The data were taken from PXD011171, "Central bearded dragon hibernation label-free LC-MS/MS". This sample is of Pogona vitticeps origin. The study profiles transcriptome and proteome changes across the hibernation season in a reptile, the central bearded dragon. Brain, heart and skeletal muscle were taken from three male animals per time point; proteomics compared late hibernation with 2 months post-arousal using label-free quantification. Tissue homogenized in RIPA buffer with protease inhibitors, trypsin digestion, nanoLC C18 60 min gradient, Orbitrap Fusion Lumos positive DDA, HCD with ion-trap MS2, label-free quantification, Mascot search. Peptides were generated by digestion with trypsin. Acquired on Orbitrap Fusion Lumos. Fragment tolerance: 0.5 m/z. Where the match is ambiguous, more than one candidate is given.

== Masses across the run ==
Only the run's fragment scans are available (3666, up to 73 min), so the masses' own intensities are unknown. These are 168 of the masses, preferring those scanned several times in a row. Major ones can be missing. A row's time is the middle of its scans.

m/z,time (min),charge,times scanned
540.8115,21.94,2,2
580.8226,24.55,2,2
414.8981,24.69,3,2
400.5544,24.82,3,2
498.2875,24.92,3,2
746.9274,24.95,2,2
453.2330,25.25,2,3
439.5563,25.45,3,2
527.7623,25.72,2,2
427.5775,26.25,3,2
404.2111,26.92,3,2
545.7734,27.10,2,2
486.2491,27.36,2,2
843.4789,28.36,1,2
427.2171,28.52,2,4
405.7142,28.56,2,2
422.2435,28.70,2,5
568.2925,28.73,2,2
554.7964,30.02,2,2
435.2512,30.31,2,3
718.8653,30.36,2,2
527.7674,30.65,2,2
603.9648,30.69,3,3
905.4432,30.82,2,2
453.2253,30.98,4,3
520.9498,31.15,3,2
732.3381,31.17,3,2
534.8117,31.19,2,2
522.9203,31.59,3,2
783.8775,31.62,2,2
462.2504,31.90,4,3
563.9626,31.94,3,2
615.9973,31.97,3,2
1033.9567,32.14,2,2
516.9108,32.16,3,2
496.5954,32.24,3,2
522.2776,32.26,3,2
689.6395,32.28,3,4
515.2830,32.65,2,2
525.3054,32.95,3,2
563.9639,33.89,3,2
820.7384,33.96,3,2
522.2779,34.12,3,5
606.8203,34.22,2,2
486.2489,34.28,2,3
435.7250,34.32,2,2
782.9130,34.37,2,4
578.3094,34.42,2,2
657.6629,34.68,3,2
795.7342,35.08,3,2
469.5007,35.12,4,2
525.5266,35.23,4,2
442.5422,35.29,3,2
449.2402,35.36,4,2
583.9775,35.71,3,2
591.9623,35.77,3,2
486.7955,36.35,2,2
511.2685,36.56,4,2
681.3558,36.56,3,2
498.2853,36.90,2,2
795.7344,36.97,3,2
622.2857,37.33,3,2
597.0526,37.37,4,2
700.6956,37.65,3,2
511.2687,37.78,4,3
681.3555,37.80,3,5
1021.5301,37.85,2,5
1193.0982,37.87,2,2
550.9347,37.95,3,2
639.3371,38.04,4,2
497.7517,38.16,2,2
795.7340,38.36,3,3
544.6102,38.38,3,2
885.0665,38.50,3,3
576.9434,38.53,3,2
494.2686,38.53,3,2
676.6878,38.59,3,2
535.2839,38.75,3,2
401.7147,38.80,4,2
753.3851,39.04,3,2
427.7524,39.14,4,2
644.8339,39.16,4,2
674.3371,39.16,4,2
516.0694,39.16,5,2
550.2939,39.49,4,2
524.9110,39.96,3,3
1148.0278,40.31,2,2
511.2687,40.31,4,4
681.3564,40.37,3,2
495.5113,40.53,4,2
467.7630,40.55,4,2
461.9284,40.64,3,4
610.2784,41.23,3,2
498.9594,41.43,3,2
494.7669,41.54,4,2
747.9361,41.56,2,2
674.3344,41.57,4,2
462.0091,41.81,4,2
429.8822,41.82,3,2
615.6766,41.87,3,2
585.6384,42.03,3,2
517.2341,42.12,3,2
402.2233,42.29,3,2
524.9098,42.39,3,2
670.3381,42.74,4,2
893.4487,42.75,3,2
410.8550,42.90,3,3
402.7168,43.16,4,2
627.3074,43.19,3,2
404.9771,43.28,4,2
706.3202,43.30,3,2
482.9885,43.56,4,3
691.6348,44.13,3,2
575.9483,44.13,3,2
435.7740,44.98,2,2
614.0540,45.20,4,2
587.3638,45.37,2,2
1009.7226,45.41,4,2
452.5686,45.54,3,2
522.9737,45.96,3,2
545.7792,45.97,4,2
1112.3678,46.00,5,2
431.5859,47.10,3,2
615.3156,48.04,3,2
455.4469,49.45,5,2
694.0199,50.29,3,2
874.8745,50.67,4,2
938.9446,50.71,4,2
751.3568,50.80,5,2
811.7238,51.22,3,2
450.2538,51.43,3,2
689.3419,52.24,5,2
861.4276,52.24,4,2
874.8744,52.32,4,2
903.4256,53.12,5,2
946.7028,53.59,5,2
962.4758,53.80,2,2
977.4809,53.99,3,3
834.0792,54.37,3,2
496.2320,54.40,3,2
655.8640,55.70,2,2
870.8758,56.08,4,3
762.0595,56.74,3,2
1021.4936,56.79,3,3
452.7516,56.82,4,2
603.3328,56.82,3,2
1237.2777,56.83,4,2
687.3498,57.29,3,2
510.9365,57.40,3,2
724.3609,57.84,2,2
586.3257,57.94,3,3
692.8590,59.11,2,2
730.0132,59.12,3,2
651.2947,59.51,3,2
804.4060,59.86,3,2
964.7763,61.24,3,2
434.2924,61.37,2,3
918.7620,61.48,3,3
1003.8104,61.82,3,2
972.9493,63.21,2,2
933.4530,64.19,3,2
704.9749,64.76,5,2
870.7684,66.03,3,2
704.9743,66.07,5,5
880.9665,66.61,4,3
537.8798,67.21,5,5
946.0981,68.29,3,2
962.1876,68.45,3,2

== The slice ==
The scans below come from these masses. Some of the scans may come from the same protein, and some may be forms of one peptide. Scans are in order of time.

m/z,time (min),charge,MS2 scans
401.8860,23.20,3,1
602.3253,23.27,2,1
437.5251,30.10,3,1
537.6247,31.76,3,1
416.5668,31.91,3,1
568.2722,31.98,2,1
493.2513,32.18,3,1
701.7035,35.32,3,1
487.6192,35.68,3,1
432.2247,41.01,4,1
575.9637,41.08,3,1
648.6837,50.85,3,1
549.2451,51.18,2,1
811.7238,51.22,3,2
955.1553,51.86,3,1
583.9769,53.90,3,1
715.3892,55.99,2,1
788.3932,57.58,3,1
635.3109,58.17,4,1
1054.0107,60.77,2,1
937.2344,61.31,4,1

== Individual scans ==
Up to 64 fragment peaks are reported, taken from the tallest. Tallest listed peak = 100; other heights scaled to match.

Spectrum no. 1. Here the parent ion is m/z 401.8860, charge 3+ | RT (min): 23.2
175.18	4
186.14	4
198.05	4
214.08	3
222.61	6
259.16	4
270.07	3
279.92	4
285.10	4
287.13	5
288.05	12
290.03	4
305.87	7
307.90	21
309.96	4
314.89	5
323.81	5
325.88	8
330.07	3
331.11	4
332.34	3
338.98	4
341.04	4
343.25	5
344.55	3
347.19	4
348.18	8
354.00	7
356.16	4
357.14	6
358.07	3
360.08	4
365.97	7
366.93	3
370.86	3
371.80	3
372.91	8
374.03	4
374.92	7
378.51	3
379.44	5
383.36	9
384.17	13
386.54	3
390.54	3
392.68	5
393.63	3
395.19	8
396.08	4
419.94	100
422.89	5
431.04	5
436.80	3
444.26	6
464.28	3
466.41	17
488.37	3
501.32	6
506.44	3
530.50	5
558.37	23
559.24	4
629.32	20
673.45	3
Ranked matches:
* SGKSSKAGGPATR	secure, 99%
Fragment ions:
| m/z | ion |
|---|---|
| 175.18 | y1 |
| 288.05 | b6 2+ |
| 347.19 | y3 |
| 372.91 | y12 3+ |
| 444.26 | y4 |
| 466.41 | y10 2+ |
| 501.32 | y5 |
| 558.37 | y6 |
| 559.24 | y6 iso1 |
| 629.32 | y7 |

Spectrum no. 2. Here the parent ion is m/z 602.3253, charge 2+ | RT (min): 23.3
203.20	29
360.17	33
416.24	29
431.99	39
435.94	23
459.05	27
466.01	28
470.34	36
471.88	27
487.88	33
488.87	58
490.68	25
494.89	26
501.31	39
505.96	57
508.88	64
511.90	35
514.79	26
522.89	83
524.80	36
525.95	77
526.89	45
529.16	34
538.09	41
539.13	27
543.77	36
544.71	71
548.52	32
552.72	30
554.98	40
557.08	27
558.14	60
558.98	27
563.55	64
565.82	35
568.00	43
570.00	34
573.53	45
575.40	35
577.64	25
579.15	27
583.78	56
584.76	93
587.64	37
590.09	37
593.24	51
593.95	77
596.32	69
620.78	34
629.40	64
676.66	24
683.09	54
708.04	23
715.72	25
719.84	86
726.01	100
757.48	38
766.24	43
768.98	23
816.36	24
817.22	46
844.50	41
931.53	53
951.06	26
The same neutral mass as scan 1, in a different charge state and at about the same time. Recurring here: scan 1's y5, y6 and y7.
Ranked matches:
* SGKSSKAGGPATR	secure, 99%
Fragment ions:
| m/z | ion |
|---|---|
| 360.17 | b4 |
| 501.31 | y5 |
| 558.14 | y6 |
| 558.98 | y6 iso1 |
| 575.40 | b6 |
| 593.24 | precursor-H2O 2+ |
| 629.40 | y7 |
| 757.48 | y8 |
| 844.50 | y9 |
| 931.53 | y10 |

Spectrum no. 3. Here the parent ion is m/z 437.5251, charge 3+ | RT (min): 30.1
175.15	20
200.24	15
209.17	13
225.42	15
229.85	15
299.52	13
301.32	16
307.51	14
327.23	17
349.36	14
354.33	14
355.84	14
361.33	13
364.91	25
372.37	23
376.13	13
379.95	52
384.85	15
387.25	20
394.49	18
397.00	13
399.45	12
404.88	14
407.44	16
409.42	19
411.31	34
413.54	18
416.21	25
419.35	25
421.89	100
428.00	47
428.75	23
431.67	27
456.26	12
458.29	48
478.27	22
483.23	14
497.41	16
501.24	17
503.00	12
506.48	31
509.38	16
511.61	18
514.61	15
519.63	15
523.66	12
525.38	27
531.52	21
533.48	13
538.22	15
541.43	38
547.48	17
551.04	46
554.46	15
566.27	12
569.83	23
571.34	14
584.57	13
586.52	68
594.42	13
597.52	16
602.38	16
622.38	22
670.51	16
Ranked matches:
* SRSFSGSTEEHS	probable, 90%
Fragment ions:
| m/z | ion |
|---|---|
| 372.37 | y3 |
| 478.27 | b4 |
| 501.24 | y4 |
| 602.38 | y5 |
| 622.38 | b6 |

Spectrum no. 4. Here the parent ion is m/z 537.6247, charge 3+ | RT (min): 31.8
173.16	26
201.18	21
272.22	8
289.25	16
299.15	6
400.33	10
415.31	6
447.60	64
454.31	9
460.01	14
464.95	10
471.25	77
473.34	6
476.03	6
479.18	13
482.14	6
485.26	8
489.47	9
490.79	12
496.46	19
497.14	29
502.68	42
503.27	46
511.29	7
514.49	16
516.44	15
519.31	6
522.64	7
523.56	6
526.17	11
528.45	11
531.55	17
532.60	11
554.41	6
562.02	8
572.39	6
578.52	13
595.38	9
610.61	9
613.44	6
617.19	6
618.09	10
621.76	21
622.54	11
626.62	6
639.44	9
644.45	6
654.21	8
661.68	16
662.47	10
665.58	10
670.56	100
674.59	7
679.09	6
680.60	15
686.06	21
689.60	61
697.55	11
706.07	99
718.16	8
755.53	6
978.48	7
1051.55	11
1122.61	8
Ranked matches:
* TVAPSKVEAPARDNR	secure, 99%
Fragment ions:
| m/z | ion |
|---|---|
| 173.16 | a2 |
| 201.18 | b2 |
| 272.22 | b3 |
| 289.25 | y2 |
| 400.33 | y7 2+ |
| 447.60 | y12 3+ |
| 464.95 | y8 2+ |
| 471.25 | y13 3+ |
| 490.79 | b10 2+ |
| 514.49 | y9 2+ |
| 526.17 | b11 2+ |
| 578.52 | y10 2+ |
| 595.38 | b12-H2O 2+ |
| 621.76 | y11 2+ |
| 670.56 | y12 2+ |
| 706.07 | y13 2+ |
| 755.53 | y14 2+ |
| 1051.55 | b11 |

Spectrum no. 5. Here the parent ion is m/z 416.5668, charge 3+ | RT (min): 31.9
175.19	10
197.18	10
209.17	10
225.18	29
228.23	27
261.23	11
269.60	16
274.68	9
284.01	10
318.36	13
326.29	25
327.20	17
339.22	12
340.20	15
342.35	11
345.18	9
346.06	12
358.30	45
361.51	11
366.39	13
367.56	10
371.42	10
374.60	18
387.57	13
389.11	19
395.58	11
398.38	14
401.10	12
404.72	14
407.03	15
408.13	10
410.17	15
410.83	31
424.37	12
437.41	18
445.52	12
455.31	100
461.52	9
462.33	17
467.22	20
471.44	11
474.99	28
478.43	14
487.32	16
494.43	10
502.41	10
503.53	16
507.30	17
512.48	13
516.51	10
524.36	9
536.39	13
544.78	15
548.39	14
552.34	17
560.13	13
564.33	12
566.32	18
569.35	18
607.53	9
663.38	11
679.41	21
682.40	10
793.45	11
Ranked matches:
* SHNKVLNPPGGK	secure, 99%
Fragment ions:
| m/z | ion |
|---|---|
| 197.18 | a2 |
| 225.18 | b2 |
| 261.23 | y3 |
| 339.22 | b3 |
| 340.20 | b6 2+ or y4-H2O |
| 358.30 | y4 |
| 410.83 | precursor-H2O 3+ |
| 455.31 | y5 |
| 467.22 | b4 |
| 494.43 | b9 2+ |
| 512.48 | y10 2+ |
| 566.32 | b5 |
| 569.35 | y6 |
| 679.41 | b6 |
| 682.40 | y7 |
| 793.45 | b7 |

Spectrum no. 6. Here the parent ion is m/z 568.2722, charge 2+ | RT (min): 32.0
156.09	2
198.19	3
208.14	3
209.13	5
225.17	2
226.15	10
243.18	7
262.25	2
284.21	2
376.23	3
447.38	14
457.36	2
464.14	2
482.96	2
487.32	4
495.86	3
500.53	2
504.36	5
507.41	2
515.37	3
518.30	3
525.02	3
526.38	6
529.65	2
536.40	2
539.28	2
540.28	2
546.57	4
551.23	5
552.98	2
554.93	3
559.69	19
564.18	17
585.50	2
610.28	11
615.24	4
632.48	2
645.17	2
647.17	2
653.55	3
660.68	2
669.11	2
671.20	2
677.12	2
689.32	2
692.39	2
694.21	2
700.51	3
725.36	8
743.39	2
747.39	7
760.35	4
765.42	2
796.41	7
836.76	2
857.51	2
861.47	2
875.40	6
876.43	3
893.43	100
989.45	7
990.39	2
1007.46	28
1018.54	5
Ranked matches:
* KNPADYANDK	secure, 99%
Fragment ions:
| m/z | ion |
|---|---|
| 225.17 | b2-H2O |
| 226.15 | b2-NH3 |
| 243.18 | b2 |
| 262.25 | y2 |
| 376.23 | y3 |
| 447.38 | y4 or y8 2+ |
| 504.36 | y9 2+ |
| 526.38 | b5 |
| 610.28 | y5 |
| 689.32 | b6 |
| 725.36 | y6 |
| 743.39 | b7-NH3 |
| 760.35 | b7 |
| 796.41 | y7 |
| 857.51 | b8-NH3 |
| 875.40 | y8-H2O |
| 893.43 | y8 |
| 1007.46 | y9 |

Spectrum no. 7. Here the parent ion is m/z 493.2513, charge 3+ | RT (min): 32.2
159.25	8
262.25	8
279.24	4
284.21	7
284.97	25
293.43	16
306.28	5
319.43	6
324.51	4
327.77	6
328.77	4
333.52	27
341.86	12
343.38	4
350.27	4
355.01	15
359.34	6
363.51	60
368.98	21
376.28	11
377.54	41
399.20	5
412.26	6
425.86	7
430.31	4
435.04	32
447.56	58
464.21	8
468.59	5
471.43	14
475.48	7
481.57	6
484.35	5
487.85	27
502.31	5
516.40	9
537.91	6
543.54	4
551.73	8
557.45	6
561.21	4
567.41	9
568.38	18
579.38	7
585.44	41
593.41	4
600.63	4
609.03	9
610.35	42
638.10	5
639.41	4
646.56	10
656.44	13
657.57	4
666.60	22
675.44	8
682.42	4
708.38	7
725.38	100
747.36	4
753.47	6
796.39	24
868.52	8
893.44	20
Against scan 6, this peptide measures about 342.20 Da heavier. Recurring here: scan 6's y2, y3, y5, y6, y7 and y8. Shifted by that mass: that scan's b2 to 585.44 (b5 here), b5 to 868.52 (b8 here).
Ranked matches:
* SVRKNPADYANDK	secure, 99%
Fragment ions:
| m/z | ion |
|---|---|
| 159.25 | a2 |
| 262.25 | y2 |
| 293.43 | b5 2+ |
| 341.86 | b6 2+ |
| 343.38 | b3 |
| 363.51 | y6 2+ |
| 376.28 | y3 |
| 377.54 | b7 2+ |
| 430.31 | y4-NH3 |
| 435.04 | b8 2+ |
| 447.56 | y8 2+ |
| 471.43 | b4 |
| 516.40 | b9 2+ |
| 551.73 | b10 2+ |
| 557.45 | a5 |
| 567.41 | b5-H2O |
| 568.38 | y10 2+ or b5-NH3 |
| 585.44 | b5 |
| 609.03 | b11 2+ |
| 610.35 | y5 |
| 646.56 | y11 2+ |
| 666.60 | b12 2+ |
| 682.42 | b6 |
| 708.38 | y6-NH3 |
| 725.38 | y6 |
| 753.47 | b7 |
| 796.39 | y7 |
| 868.52 | b8 |
| 893.44 | y8 |

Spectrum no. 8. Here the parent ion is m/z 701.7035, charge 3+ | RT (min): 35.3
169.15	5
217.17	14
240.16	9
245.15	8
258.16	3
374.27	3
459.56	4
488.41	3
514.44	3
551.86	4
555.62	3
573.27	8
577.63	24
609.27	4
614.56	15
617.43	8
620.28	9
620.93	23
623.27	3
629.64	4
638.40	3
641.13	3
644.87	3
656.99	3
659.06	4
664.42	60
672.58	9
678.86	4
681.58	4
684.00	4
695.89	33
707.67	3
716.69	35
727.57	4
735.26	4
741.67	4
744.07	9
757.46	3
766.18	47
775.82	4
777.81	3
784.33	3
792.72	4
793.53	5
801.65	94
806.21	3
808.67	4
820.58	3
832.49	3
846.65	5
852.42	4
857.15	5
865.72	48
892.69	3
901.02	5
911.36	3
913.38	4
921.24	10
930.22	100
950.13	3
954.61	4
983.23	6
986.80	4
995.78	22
Ranked matches: none found

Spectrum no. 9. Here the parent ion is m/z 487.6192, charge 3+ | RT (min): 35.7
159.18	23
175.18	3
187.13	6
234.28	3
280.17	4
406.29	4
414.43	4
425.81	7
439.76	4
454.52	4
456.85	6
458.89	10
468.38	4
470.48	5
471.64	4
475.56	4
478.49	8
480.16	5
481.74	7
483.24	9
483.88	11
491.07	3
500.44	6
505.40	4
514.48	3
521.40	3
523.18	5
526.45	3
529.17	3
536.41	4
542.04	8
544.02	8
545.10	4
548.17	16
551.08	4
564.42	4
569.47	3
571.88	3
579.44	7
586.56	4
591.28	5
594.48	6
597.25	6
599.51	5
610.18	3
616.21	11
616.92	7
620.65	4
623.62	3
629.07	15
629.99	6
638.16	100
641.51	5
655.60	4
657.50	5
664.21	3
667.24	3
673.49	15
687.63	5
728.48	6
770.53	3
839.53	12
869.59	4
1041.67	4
Ranked matches:
* SVSVRKGELVTASK	secure, 99%
Fragment ions:
| m/z | ion |
|---|---|
| 159.18 | a2 |
| 187.13 | b2 |
| 234.28 | y2 |
| 406.29 | y4 |
| 458.89 | y13 3+ |
| 505.40 | y5 |
| 529.17 | b5 |
| 594.48 | y11 2+ |
| 629.07 | y12-H2O 2+ |
| 638.16 | y12 2+ |
| 657.50 | b6 |
| 687.63 | y13 2+ |

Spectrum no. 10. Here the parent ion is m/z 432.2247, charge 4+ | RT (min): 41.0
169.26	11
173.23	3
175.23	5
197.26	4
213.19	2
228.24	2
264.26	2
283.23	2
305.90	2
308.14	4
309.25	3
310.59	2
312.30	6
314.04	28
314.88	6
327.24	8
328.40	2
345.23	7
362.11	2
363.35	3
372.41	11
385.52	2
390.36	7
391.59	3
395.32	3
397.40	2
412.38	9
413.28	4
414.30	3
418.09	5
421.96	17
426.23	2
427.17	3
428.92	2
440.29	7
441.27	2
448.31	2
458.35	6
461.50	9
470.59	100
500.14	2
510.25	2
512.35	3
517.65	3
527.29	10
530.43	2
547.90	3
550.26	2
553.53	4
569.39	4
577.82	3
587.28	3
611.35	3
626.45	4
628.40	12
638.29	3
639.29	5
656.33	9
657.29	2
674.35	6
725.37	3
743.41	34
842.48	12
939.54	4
Ranked matches:
* ETNLESIPVDTHSKR	secure, 99%
Fragment ions:
| m/z | ion |
|---|---|
| 175.23 | y1 |
| 314.04 | y8 3+ |
| 345.23 | b3 |
| 372.41 | y6 2+ |
| 390.36 | y3 |
| 421.96 | y7 2+ |
| 440.29 | b4-H2O |
| 458.35 | b4 |
| 461.50 | y12 3+ or y8-H2O 2+ |
| 470.59 | y8 2+ |
| 527.29 | y4 |
| 587.28 | b5 |
| 611.35 | y5-NH3 |
| 628.40 | y5 |
| 656.33 | b6-H2O |
| 674.35 | b6 |
| 725.37 | y6-H2O |
| 743.41 | y6 |
| 842.48 | y7 |
| 939.54 | y8 |

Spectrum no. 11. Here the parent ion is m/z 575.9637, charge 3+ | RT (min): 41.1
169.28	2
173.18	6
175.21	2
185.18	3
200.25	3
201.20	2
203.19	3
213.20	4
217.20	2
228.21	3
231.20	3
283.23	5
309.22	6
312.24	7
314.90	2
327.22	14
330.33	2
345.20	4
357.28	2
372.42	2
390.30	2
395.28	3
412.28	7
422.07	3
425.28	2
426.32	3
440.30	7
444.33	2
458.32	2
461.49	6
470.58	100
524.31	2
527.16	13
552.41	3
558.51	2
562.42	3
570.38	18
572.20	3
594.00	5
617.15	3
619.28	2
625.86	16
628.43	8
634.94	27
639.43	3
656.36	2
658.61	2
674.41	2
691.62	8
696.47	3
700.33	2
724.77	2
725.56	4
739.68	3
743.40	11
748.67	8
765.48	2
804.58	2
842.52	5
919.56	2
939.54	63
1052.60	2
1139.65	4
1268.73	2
The same neutral mass as scan 10, in a different charge state and at about the same time. The peaks in common include scan 10's b6, y1, y3, y5, y6, y7, y8 and y8 2+.
Ranked matches:
* ETNLESIPVDTHSKR	secure, 99%
Fragment ions:
| m/z | ion |
|---|---|
| 175.21 | y1 |
| 203.19 | a2 |
| 213.20 | b2-H2O |
| 231.20 | b2 |
| 327.22 | b3-H2O |
| 345.20 | b3 |
| 390.30 | y3 |
| 440.30 | b4-H2O |
| 458.32 | b4 |
| 470.58 | y8 2+ |
| 625.86 | y11-H2O 2+ |
| 628.43 | y5 |
| 634.94 | y11 2+ |
| 656.36 | b6-H2O |
| 674.41 | b6 |
| 691.62 | y12 2+ |
| 743.40 | y6 |
| 748.67 | y13 2+ |
| 842.52 | y7 |
| 939.54 | y8 |
| 1052.60 | y9 |
| 1139.65 | y10 |
| 1268.73 | y11 |

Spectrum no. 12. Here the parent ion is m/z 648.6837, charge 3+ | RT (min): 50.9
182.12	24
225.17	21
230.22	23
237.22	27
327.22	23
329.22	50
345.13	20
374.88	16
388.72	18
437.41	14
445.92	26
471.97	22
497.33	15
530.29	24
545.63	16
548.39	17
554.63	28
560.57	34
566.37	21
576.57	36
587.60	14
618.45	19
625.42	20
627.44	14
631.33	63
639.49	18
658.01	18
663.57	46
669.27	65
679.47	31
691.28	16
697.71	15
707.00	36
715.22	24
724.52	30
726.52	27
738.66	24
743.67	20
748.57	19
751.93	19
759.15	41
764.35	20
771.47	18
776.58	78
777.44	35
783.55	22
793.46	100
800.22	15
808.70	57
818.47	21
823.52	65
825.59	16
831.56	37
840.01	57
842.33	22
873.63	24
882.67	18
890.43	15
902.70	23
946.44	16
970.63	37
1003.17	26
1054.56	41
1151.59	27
Against scan 5, the neutral mass is about 696.35 Da heavier. Shared peaks include scan 5's b2, b5, b6 and b7. Shifted by that mass: scan 5's y4 to 1054.56 (y10 here), y5 to 1151.59 (y11 here).
Ranked matches:
* SHNKVLNPPGGKSSIVFY	secure, 99%
Fragment ions:
| m/z | ion |
|---|---|
| 182.12 | y1 |
| 225.17 | b2 |
| 329.22 | y2 |
| 445.92 | b8 2+ |
| 548.39 | b5-H2O |
| 566.37 | b5 |
| 576.57 | y11 2+ |
| 679.47 | b6 |
| 759.15 | b15 2+ |
| 793.46 | b7 |
| 808.70 | b16 2+ |
| 890.43 | b8 |
| 1054.56 | y10 |
| 1151.59 | y11 |

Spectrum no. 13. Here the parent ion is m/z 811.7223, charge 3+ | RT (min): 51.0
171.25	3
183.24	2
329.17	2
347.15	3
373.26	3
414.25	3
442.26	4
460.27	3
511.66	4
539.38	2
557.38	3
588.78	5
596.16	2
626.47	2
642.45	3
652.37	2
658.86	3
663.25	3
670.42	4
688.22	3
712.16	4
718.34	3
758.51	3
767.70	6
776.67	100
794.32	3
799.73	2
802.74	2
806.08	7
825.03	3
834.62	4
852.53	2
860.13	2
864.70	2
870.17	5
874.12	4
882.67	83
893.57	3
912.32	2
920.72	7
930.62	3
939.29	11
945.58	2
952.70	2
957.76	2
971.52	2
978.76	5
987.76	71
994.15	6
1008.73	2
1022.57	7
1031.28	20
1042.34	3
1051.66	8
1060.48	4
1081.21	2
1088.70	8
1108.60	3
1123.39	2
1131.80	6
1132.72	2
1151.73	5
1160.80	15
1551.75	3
Ranked matches:
* IGSDSPLPDPETSDEVGTSFRAR	secure, 99%
Fragment ions:
| m/z | ion |
|---|---|
| 171.25 | b2 |
| 373.26 | b4 |
| 460.27 | b5 |
| 539.38 | b6-H2O |
| 557.38 | b6 |
| 652.37 | b7-H2O |
| 670.42 | b7 |
| 776.67 | y14 2+ |
| 882.67 | y16 2+ or b9 |
| 893.57 | y8 |
| 939.29 | y17 2+ |
| 987.76 | y18 2+ |
| 1031.28 | y19 2+ |
| 1088.70 | y20 2+ |
| 1108.60 | b11 |
| 1160.80 | y22 2+ |
| 1551.75 | y14 |

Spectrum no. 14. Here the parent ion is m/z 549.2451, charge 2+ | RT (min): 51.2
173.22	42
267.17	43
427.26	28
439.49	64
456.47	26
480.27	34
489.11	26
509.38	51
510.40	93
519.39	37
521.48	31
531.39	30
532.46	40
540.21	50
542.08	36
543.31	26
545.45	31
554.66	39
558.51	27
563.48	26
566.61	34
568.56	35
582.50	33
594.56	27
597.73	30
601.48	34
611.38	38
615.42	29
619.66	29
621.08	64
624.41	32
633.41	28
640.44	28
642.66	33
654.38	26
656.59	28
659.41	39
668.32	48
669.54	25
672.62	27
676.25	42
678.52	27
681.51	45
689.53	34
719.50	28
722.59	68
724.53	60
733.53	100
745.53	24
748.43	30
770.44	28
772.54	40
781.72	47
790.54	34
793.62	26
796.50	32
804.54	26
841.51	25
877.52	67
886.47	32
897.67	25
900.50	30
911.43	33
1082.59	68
Ranked matches:
* WDQGTFMGR	favoured, 80%
Fragment ions:
| m/z | ion |
|---|---|
| 456.47 | y8 2+ |
| 510.40 | y4 |
| 540.21 | precursor-H2O 2+ |
| 611.38 | y5 |
| 668.32 | y6 |
| 796.50 | y7 |
| 911.43 | y8 |

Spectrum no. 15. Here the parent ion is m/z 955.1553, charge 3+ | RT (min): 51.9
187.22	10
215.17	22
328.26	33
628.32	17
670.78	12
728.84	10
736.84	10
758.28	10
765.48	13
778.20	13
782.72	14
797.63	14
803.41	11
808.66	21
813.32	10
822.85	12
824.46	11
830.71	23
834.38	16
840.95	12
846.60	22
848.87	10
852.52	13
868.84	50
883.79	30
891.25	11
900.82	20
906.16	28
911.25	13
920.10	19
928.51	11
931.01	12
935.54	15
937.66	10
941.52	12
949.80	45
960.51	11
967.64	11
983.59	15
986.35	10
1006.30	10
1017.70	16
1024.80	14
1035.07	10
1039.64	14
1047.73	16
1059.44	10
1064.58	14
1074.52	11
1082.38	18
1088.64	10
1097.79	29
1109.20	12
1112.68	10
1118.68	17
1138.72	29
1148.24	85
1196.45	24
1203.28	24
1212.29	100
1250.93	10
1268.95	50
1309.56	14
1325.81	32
Ranked matches:
* TLLIKTVETRDGQVINETSHHDDLE	secure, 99%
Fragment ions:
| m/z | ion |
|---|---|
| 187.22 | a2 |
| 215.17 | b2 |
| 328.26 | b3 |
| 628.32 | y5 |
| 765.48 | y6 |
| 778.20 | b14 2+ |
| 797.63 | y14 2+ |
| 834.38 | y7-H2O or b15 2+ |
| 852.52 | y7 |
| 868.84 | b23 3+ |
| 883.79 | y23 3+ |
| 983.59 | y17 2+ |
| 1082.38 | y9 |
| 1088.64 | y19-H2O 2+ |
| 1097.79 | y19 2+ |
| 1118.68 | b20 2+ |
| 1138.72 | b10-NH3 |
| 1148.24 | y20 2+ |
| 1196.45 | y10 |
| 1203.28 | y21-H2O 2+ |
| 1212.29 | y21 2+ |
| 1268.95 | y22 2+ |
| 1309.56 | y11 |

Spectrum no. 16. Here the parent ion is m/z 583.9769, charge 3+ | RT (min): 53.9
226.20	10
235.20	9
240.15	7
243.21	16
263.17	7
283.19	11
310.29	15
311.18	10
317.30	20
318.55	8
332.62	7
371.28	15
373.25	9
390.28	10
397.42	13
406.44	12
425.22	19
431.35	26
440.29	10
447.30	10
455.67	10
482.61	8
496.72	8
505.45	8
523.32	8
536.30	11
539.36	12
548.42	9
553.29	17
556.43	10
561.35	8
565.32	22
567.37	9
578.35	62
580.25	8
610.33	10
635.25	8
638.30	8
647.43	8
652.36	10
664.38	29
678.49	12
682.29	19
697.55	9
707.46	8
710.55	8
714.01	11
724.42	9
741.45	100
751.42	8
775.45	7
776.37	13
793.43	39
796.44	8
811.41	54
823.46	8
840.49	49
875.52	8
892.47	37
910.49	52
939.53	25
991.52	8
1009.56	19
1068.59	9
Ranked matches:
* EKNPNVEVVYFNKGL	secure, 99%
Fragment ions:
| m/z | ion |
|---|---|
| 235.20 | b4 2+ |
| 240.15 | b2-H2O |
| 317.30 | y3 |
| 371.28 | y6 2+ |
| 397.42 | b7-H2O 2+ |
| 406.44 | b7 2+ |
| 431.35 | y4 |
| 455.67 | b8 2+ |
| 505.45 | b9 2+ |
| 561.35 | y5-NH3 |
| 565.32 | b5-H2O |
| 578.35 | y5 |
| 664.38 | b6-H2O |
| 682.29 | b6 |
| 724.42 | y6-NH3 |
| 741.45 | y6 |
| 793.43 | b7-H2O |
| 811.41 | b7 or y14 2+ |
| 823.46 | y7-NH3 |
| 840.49 | y7 |
| 892.47 | b8-H2O |
| 910.49 | b8 |
| 939.53 | y8 |
| 991.52 | b9-H2O |
| 1009.56 | b9 |
| 1068.59 | y9 |

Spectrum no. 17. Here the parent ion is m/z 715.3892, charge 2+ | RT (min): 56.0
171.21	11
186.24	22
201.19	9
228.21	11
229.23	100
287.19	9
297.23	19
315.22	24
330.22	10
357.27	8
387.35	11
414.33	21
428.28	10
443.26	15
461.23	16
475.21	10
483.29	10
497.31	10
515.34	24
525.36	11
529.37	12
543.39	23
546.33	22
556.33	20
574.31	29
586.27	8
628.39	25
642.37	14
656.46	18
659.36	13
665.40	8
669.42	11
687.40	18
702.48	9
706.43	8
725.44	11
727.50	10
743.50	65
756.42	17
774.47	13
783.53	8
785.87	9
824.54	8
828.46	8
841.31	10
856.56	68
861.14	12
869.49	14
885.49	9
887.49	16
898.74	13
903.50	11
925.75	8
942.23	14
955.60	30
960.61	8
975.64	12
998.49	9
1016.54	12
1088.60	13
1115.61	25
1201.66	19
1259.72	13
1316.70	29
Ranked matches:
* LGGSC[Carbamidomethyl]VISLEGKPL	secure, 99%
Fragment ions:
| m/z | ion |
|---|---|
| 171.21 | b2 |
| 228.21 | b3 |
| 229.23 | y2 |
| 287.19 | a4 |
| 297.23 | b4-H2O |
| 315.22 | b4 |
| 357.27 | y3 |
| 414.33 | y4 |
| 475.21 | b5 |
| 525.36 | y5-H2O |
| 543.39 | y5 |
| 546.33 | a6 |
| 556.33 | b6-H2O |
| 574.31 | b6 |
| 656.46 | y6 |
| 669.42 | b7-H2O |
| 687.40 | b7 |
| 706.43 | precursor-H2O 2+ |
| 725.44 | y7-H2O |
| 743.50 | y7 |
| 756.42 | b8-H2O |
| 774.47 | b8 |
| 856.56 | y8 |
| 869.49 | b9-H2O |
| 887.49 | b9 |
| 955.60 | y9 |
| 998.49 | b10-H2O |
| 1016.54 | b10 |
| 1115.61 | y10 |
| 1201.66 | b12 |
| 1259.72 | y12 |
| 1316.70 | y13 |

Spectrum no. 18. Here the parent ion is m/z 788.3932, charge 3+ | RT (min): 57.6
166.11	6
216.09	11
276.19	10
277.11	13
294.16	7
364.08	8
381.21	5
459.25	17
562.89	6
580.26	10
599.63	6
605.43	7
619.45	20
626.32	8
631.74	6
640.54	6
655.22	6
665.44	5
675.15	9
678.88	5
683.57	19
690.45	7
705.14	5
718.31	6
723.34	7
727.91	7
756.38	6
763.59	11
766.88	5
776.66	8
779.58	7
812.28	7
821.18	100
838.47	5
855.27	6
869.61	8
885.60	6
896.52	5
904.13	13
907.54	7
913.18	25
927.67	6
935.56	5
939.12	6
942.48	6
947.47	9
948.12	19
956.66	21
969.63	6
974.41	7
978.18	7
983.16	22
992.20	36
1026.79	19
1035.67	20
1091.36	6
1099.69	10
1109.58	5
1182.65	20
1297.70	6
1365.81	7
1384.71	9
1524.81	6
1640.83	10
Ranked matches:
* GAKSDPSIVRLLQC[Carbamidomethyl]DPSSASQF	secure, 99%
Fragment ions:
| m/z | ion |
|---|---|
| 166.11 | y1 |
| 276.19 | y2-H2O |
| 277.11 | y2-NH3 |
| 294.16 | y2 |
| 364.08 | y3-NH3 |
| 381.21 | y3 |
| 459.25 | b5 |
| 562.89 | b11 2+ |
| 580.26 | b16 3+ |
| 619.45 | b12 2+ |
| 683.57 | b13 2+ |
| 723.34 | y7 |
| 756.38 | b8 |
| 763.59 | b14 2+ |
| 821.18 | b15 2+ |
| 855.27 | b9 |
| 869.61 | b16 2+ |
| 904.13 | b17-H2O 2+ |
| 913.18 | b17 2+ |
| 947.47 | b18-H2O 2+ |
| 956.66 | b18 2+ |
| 983.16 | b19-H2O 2+ |
| 992.20 | b19 2+ |
| 1026.79 | b20-H2O 2+ |
| 1035.67 | b20 2+ |
| 1099.69 | b21 2+ |
| 1365.81 | b13 |
| 1640.83 | b15 |

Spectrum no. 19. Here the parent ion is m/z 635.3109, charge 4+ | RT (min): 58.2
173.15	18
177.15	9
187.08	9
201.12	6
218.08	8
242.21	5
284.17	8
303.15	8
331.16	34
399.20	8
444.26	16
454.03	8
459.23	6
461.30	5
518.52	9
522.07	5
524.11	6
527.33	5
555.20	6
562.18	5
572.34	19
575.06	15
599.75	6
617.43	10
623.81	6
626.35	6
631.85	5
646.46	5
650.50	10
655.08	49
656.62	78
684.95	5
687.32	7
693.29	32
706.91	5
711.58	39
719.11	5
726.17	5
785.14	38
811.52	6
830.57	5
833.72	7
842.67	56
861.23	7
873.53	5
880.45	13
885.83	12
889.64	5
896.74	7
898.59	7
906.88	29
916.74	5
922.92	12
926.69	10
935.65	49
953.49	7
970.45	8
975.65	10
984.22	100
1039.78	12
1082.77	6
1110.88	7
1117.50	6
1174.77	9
Ranked matches:
* C[Carbamidomethyl]GIIQPGEDFLC[Carbamidomethyl]LEGKEFNRR	secure, 99%
Fragment ions:
| m/z | ion |
|---|---|
| 218.08 | b2 |
| 303.15 | a3 |
| 331.16 | b3 or y2 |
| 444.26 | b4 |
| 454.03 | y7 2+ |
| 518.52 | y8 2+ |
| 555.20 | b5-NH3 |
| 572.34 | b5 |
| 575.06 | y9 2+ |
| 655.08 | y10 2+ |
| 656.62 | y16 3+ |
| 711.58 | y11 2+ |
| 785.14 | y12 2+ |
| 842.67 | y13 2+ |
| 906.88 | y14 2+ |
| 926.69 | y15-H2O 2+ |
| 935.65 | y15 2+ |
| 953.49 | b9-NH3 |
| 970.45 | b9 |
| 984.22 | y16 2+ |
| 1117.50 | b10 |

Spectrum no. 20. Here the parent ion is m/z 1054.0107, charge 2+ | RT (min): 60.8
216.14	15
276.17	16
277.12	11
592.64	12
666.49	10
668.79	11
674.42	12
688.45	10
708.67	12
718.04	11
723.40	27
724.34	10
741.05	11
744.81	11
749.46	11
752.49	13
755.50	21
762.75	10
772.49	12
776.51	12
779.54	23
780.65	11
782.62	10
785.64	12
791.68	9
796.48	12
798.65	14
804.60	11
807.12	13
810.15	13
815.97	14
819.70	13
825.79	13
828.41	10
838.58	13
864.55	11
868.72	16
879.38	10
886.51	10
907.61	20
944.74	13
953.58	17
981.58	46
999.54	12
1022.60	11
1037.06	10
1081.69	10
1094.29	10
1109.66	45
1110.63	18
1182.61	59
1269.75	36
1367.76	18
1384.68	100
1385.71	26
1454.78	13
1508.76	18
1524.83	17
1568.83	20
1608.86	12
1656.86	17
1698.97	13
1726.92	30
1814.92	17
Compared with scan 18, the neutral mass is about 256.15 Da lighter. Shared peaks include scan 18's y7. Shifted by that mass, divided by the ion's charge: that scan's b13 to 1109.66 (b10 here), b15 to 1384.68 (b12 here), b20 2+ to 907.61 (b17 2+ here).
Ranked matches:
* SDPSIVRLLQC[Carbamidomethyl]DPSSASQF	secure, 99%
Fragment ions:
| m/z | ion |
|---|---|
| 276.17 | y2-H2O |
| 723.40 | y7 |
| 724.34 | y7 iso1 |
| 755.50 | b7 |
| 804.60 | y14 2+ |
| 907.61 | b17 2+ |
| 981.58 | b9 |
| 1081.69 | a10 |
| 1109.66 | b10 |
| 1110.63 | b10 iso1 |
| 1269.75 | b11 |
| 1367.76 | b12-NH3 |
| 1384.68 | b12 |
| 1385.71 | b12 iso1 |
| 1508.76 | y13 |
| 1568.83 | b14 |
| 1726.92 | b16 |

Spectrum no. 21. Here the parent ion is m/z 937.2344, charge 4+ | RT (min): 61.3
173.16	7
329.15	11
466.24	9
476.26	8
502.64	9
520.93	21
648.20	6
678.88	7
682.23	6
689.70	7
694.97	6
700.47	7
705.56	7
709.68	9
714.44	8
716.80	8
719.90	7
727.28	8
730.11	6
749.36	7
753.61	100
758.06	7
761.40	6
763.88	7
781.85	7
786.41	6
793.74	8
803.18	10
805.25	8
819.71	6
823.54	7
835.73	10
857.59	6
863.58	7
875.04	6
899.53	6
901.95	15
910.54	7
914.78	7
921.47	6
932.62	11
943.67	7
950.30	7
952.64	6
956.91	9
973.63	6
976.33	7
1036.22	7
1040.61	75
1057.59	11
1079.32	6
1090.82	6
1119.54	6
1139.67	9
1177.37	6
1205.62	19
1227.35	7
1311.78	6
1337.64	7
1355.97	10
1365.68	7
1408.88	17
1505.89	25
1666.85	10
Ranked matches:
* SIQFVDWC[Carbamidomethyl]PTGFKVGINYQPPTAVPGGDLAKVQR	probable, 90%
Fragment ions:
| m/z | ion |
|---|---|
| 173.16 | a2 |
| 329.15 | b3 |
| 476.26 | b4 |
| 520.93 | y10 2+ |
| 714.44 | y6 |
| 753.61 | y15 2+ |
| 943.67 | y9 |
| 1040.61 | y10 |
| 1139.67 | y11 |
| 1311.78 | y13 |
| 1355.97 | y26 2+ |
| 1408.88 | y14 |
| 1505.89 | y15 |

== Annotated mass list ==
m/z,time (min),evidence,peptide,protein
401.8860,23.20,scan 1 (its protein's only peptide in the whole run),SGKSSKAGGPATR,VGF (rests on one peptide)
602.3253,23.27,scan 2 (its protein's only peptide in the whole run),SGKSSKAGGPATR,VGF (rests on one peptide)
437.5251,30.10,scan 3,SRSFSGSTEEHS,SGTB
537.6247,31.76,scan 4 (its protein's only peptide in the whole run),TVAPSKVEAPARDNR,KIF2A (rests on one peptide)
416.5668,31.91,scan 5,SHNKVLNPPGGK,JPT2
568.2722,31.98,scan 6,KNPADYANDK,UQCRQ
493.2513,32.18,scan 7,SVRKNPADYANDK,UQCRQ
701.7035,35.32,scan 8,not assigned,-
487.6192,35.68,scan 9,SVSVRKGELVTASK,ADD1
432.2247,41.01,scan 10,ETNLESIPVDTHSKR,VIM
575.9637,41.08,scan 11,ETNLESIPVDTHSKR,VIM
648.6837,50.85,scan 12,SHNKVLNPPGGKSSIVFY,JPT2
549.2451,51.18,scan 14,WDQGTFMGR (uncertain),"SFXN3, if the peptide is right"
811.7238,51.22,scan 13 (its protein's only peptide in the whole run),IGSDSPLPDPETSDEVGTSFRAR,BAD (rests on one peptide)
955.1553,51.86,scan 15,TLLIKTVETRDGQVINETSHHDDLE,VIM
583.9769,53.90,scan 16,EKNPNVEVVYFNKGL,SFXN3
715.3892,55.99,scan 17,LGGSC[Carbamidomethyl]VISLEGKPL,CFL1
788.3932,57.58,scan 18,GAKSDPSIVRLLQC[Carbamidomethyl]DPSSASQF,HPCA
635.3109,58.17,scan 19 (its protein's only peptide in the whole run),C[Carbamidomethyl]GIIQPGEDFLC[Carbamidomethyl]LEGKEFNRR,ATP2B3 (rests on one peptide)
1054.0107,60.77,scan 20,SDPSIVRLLQC[Carbamidomethyl]DPSSASQF,HPCA
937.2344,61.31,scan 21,SIQFVDWC[Carbamidomethyl]PTGFKVGINYQPPTAVPGGDLAKVQR,TUBA4A

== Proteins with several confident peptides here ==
- Scans 5 and 12: 2 peptides of Jupiter microtubule associated homolog 2 (JPT2, A0A6J0VB82). These scans cover residues 223-240 of its 240 residues.
- Scans 6 and 7: 2 peptides of Cytochrome b-c1 complex subunit 8 (UQCRQ, A0A6J0TXB8). These scans cover residues 70-82 of its 82 residues.
- Scans 10, 11 and 15: 2 peptides of Vimentin (VIM, A0A6J0UNM8). These scans cover residues 424-463 of its 463 residues.
- Scans 18 and 20: 2 peptides of Neuron-specific calcium-binding protein hippocalcin (HPCA, A0A6J0U6A3). These scans cover residues 172-193 of its 193 residues.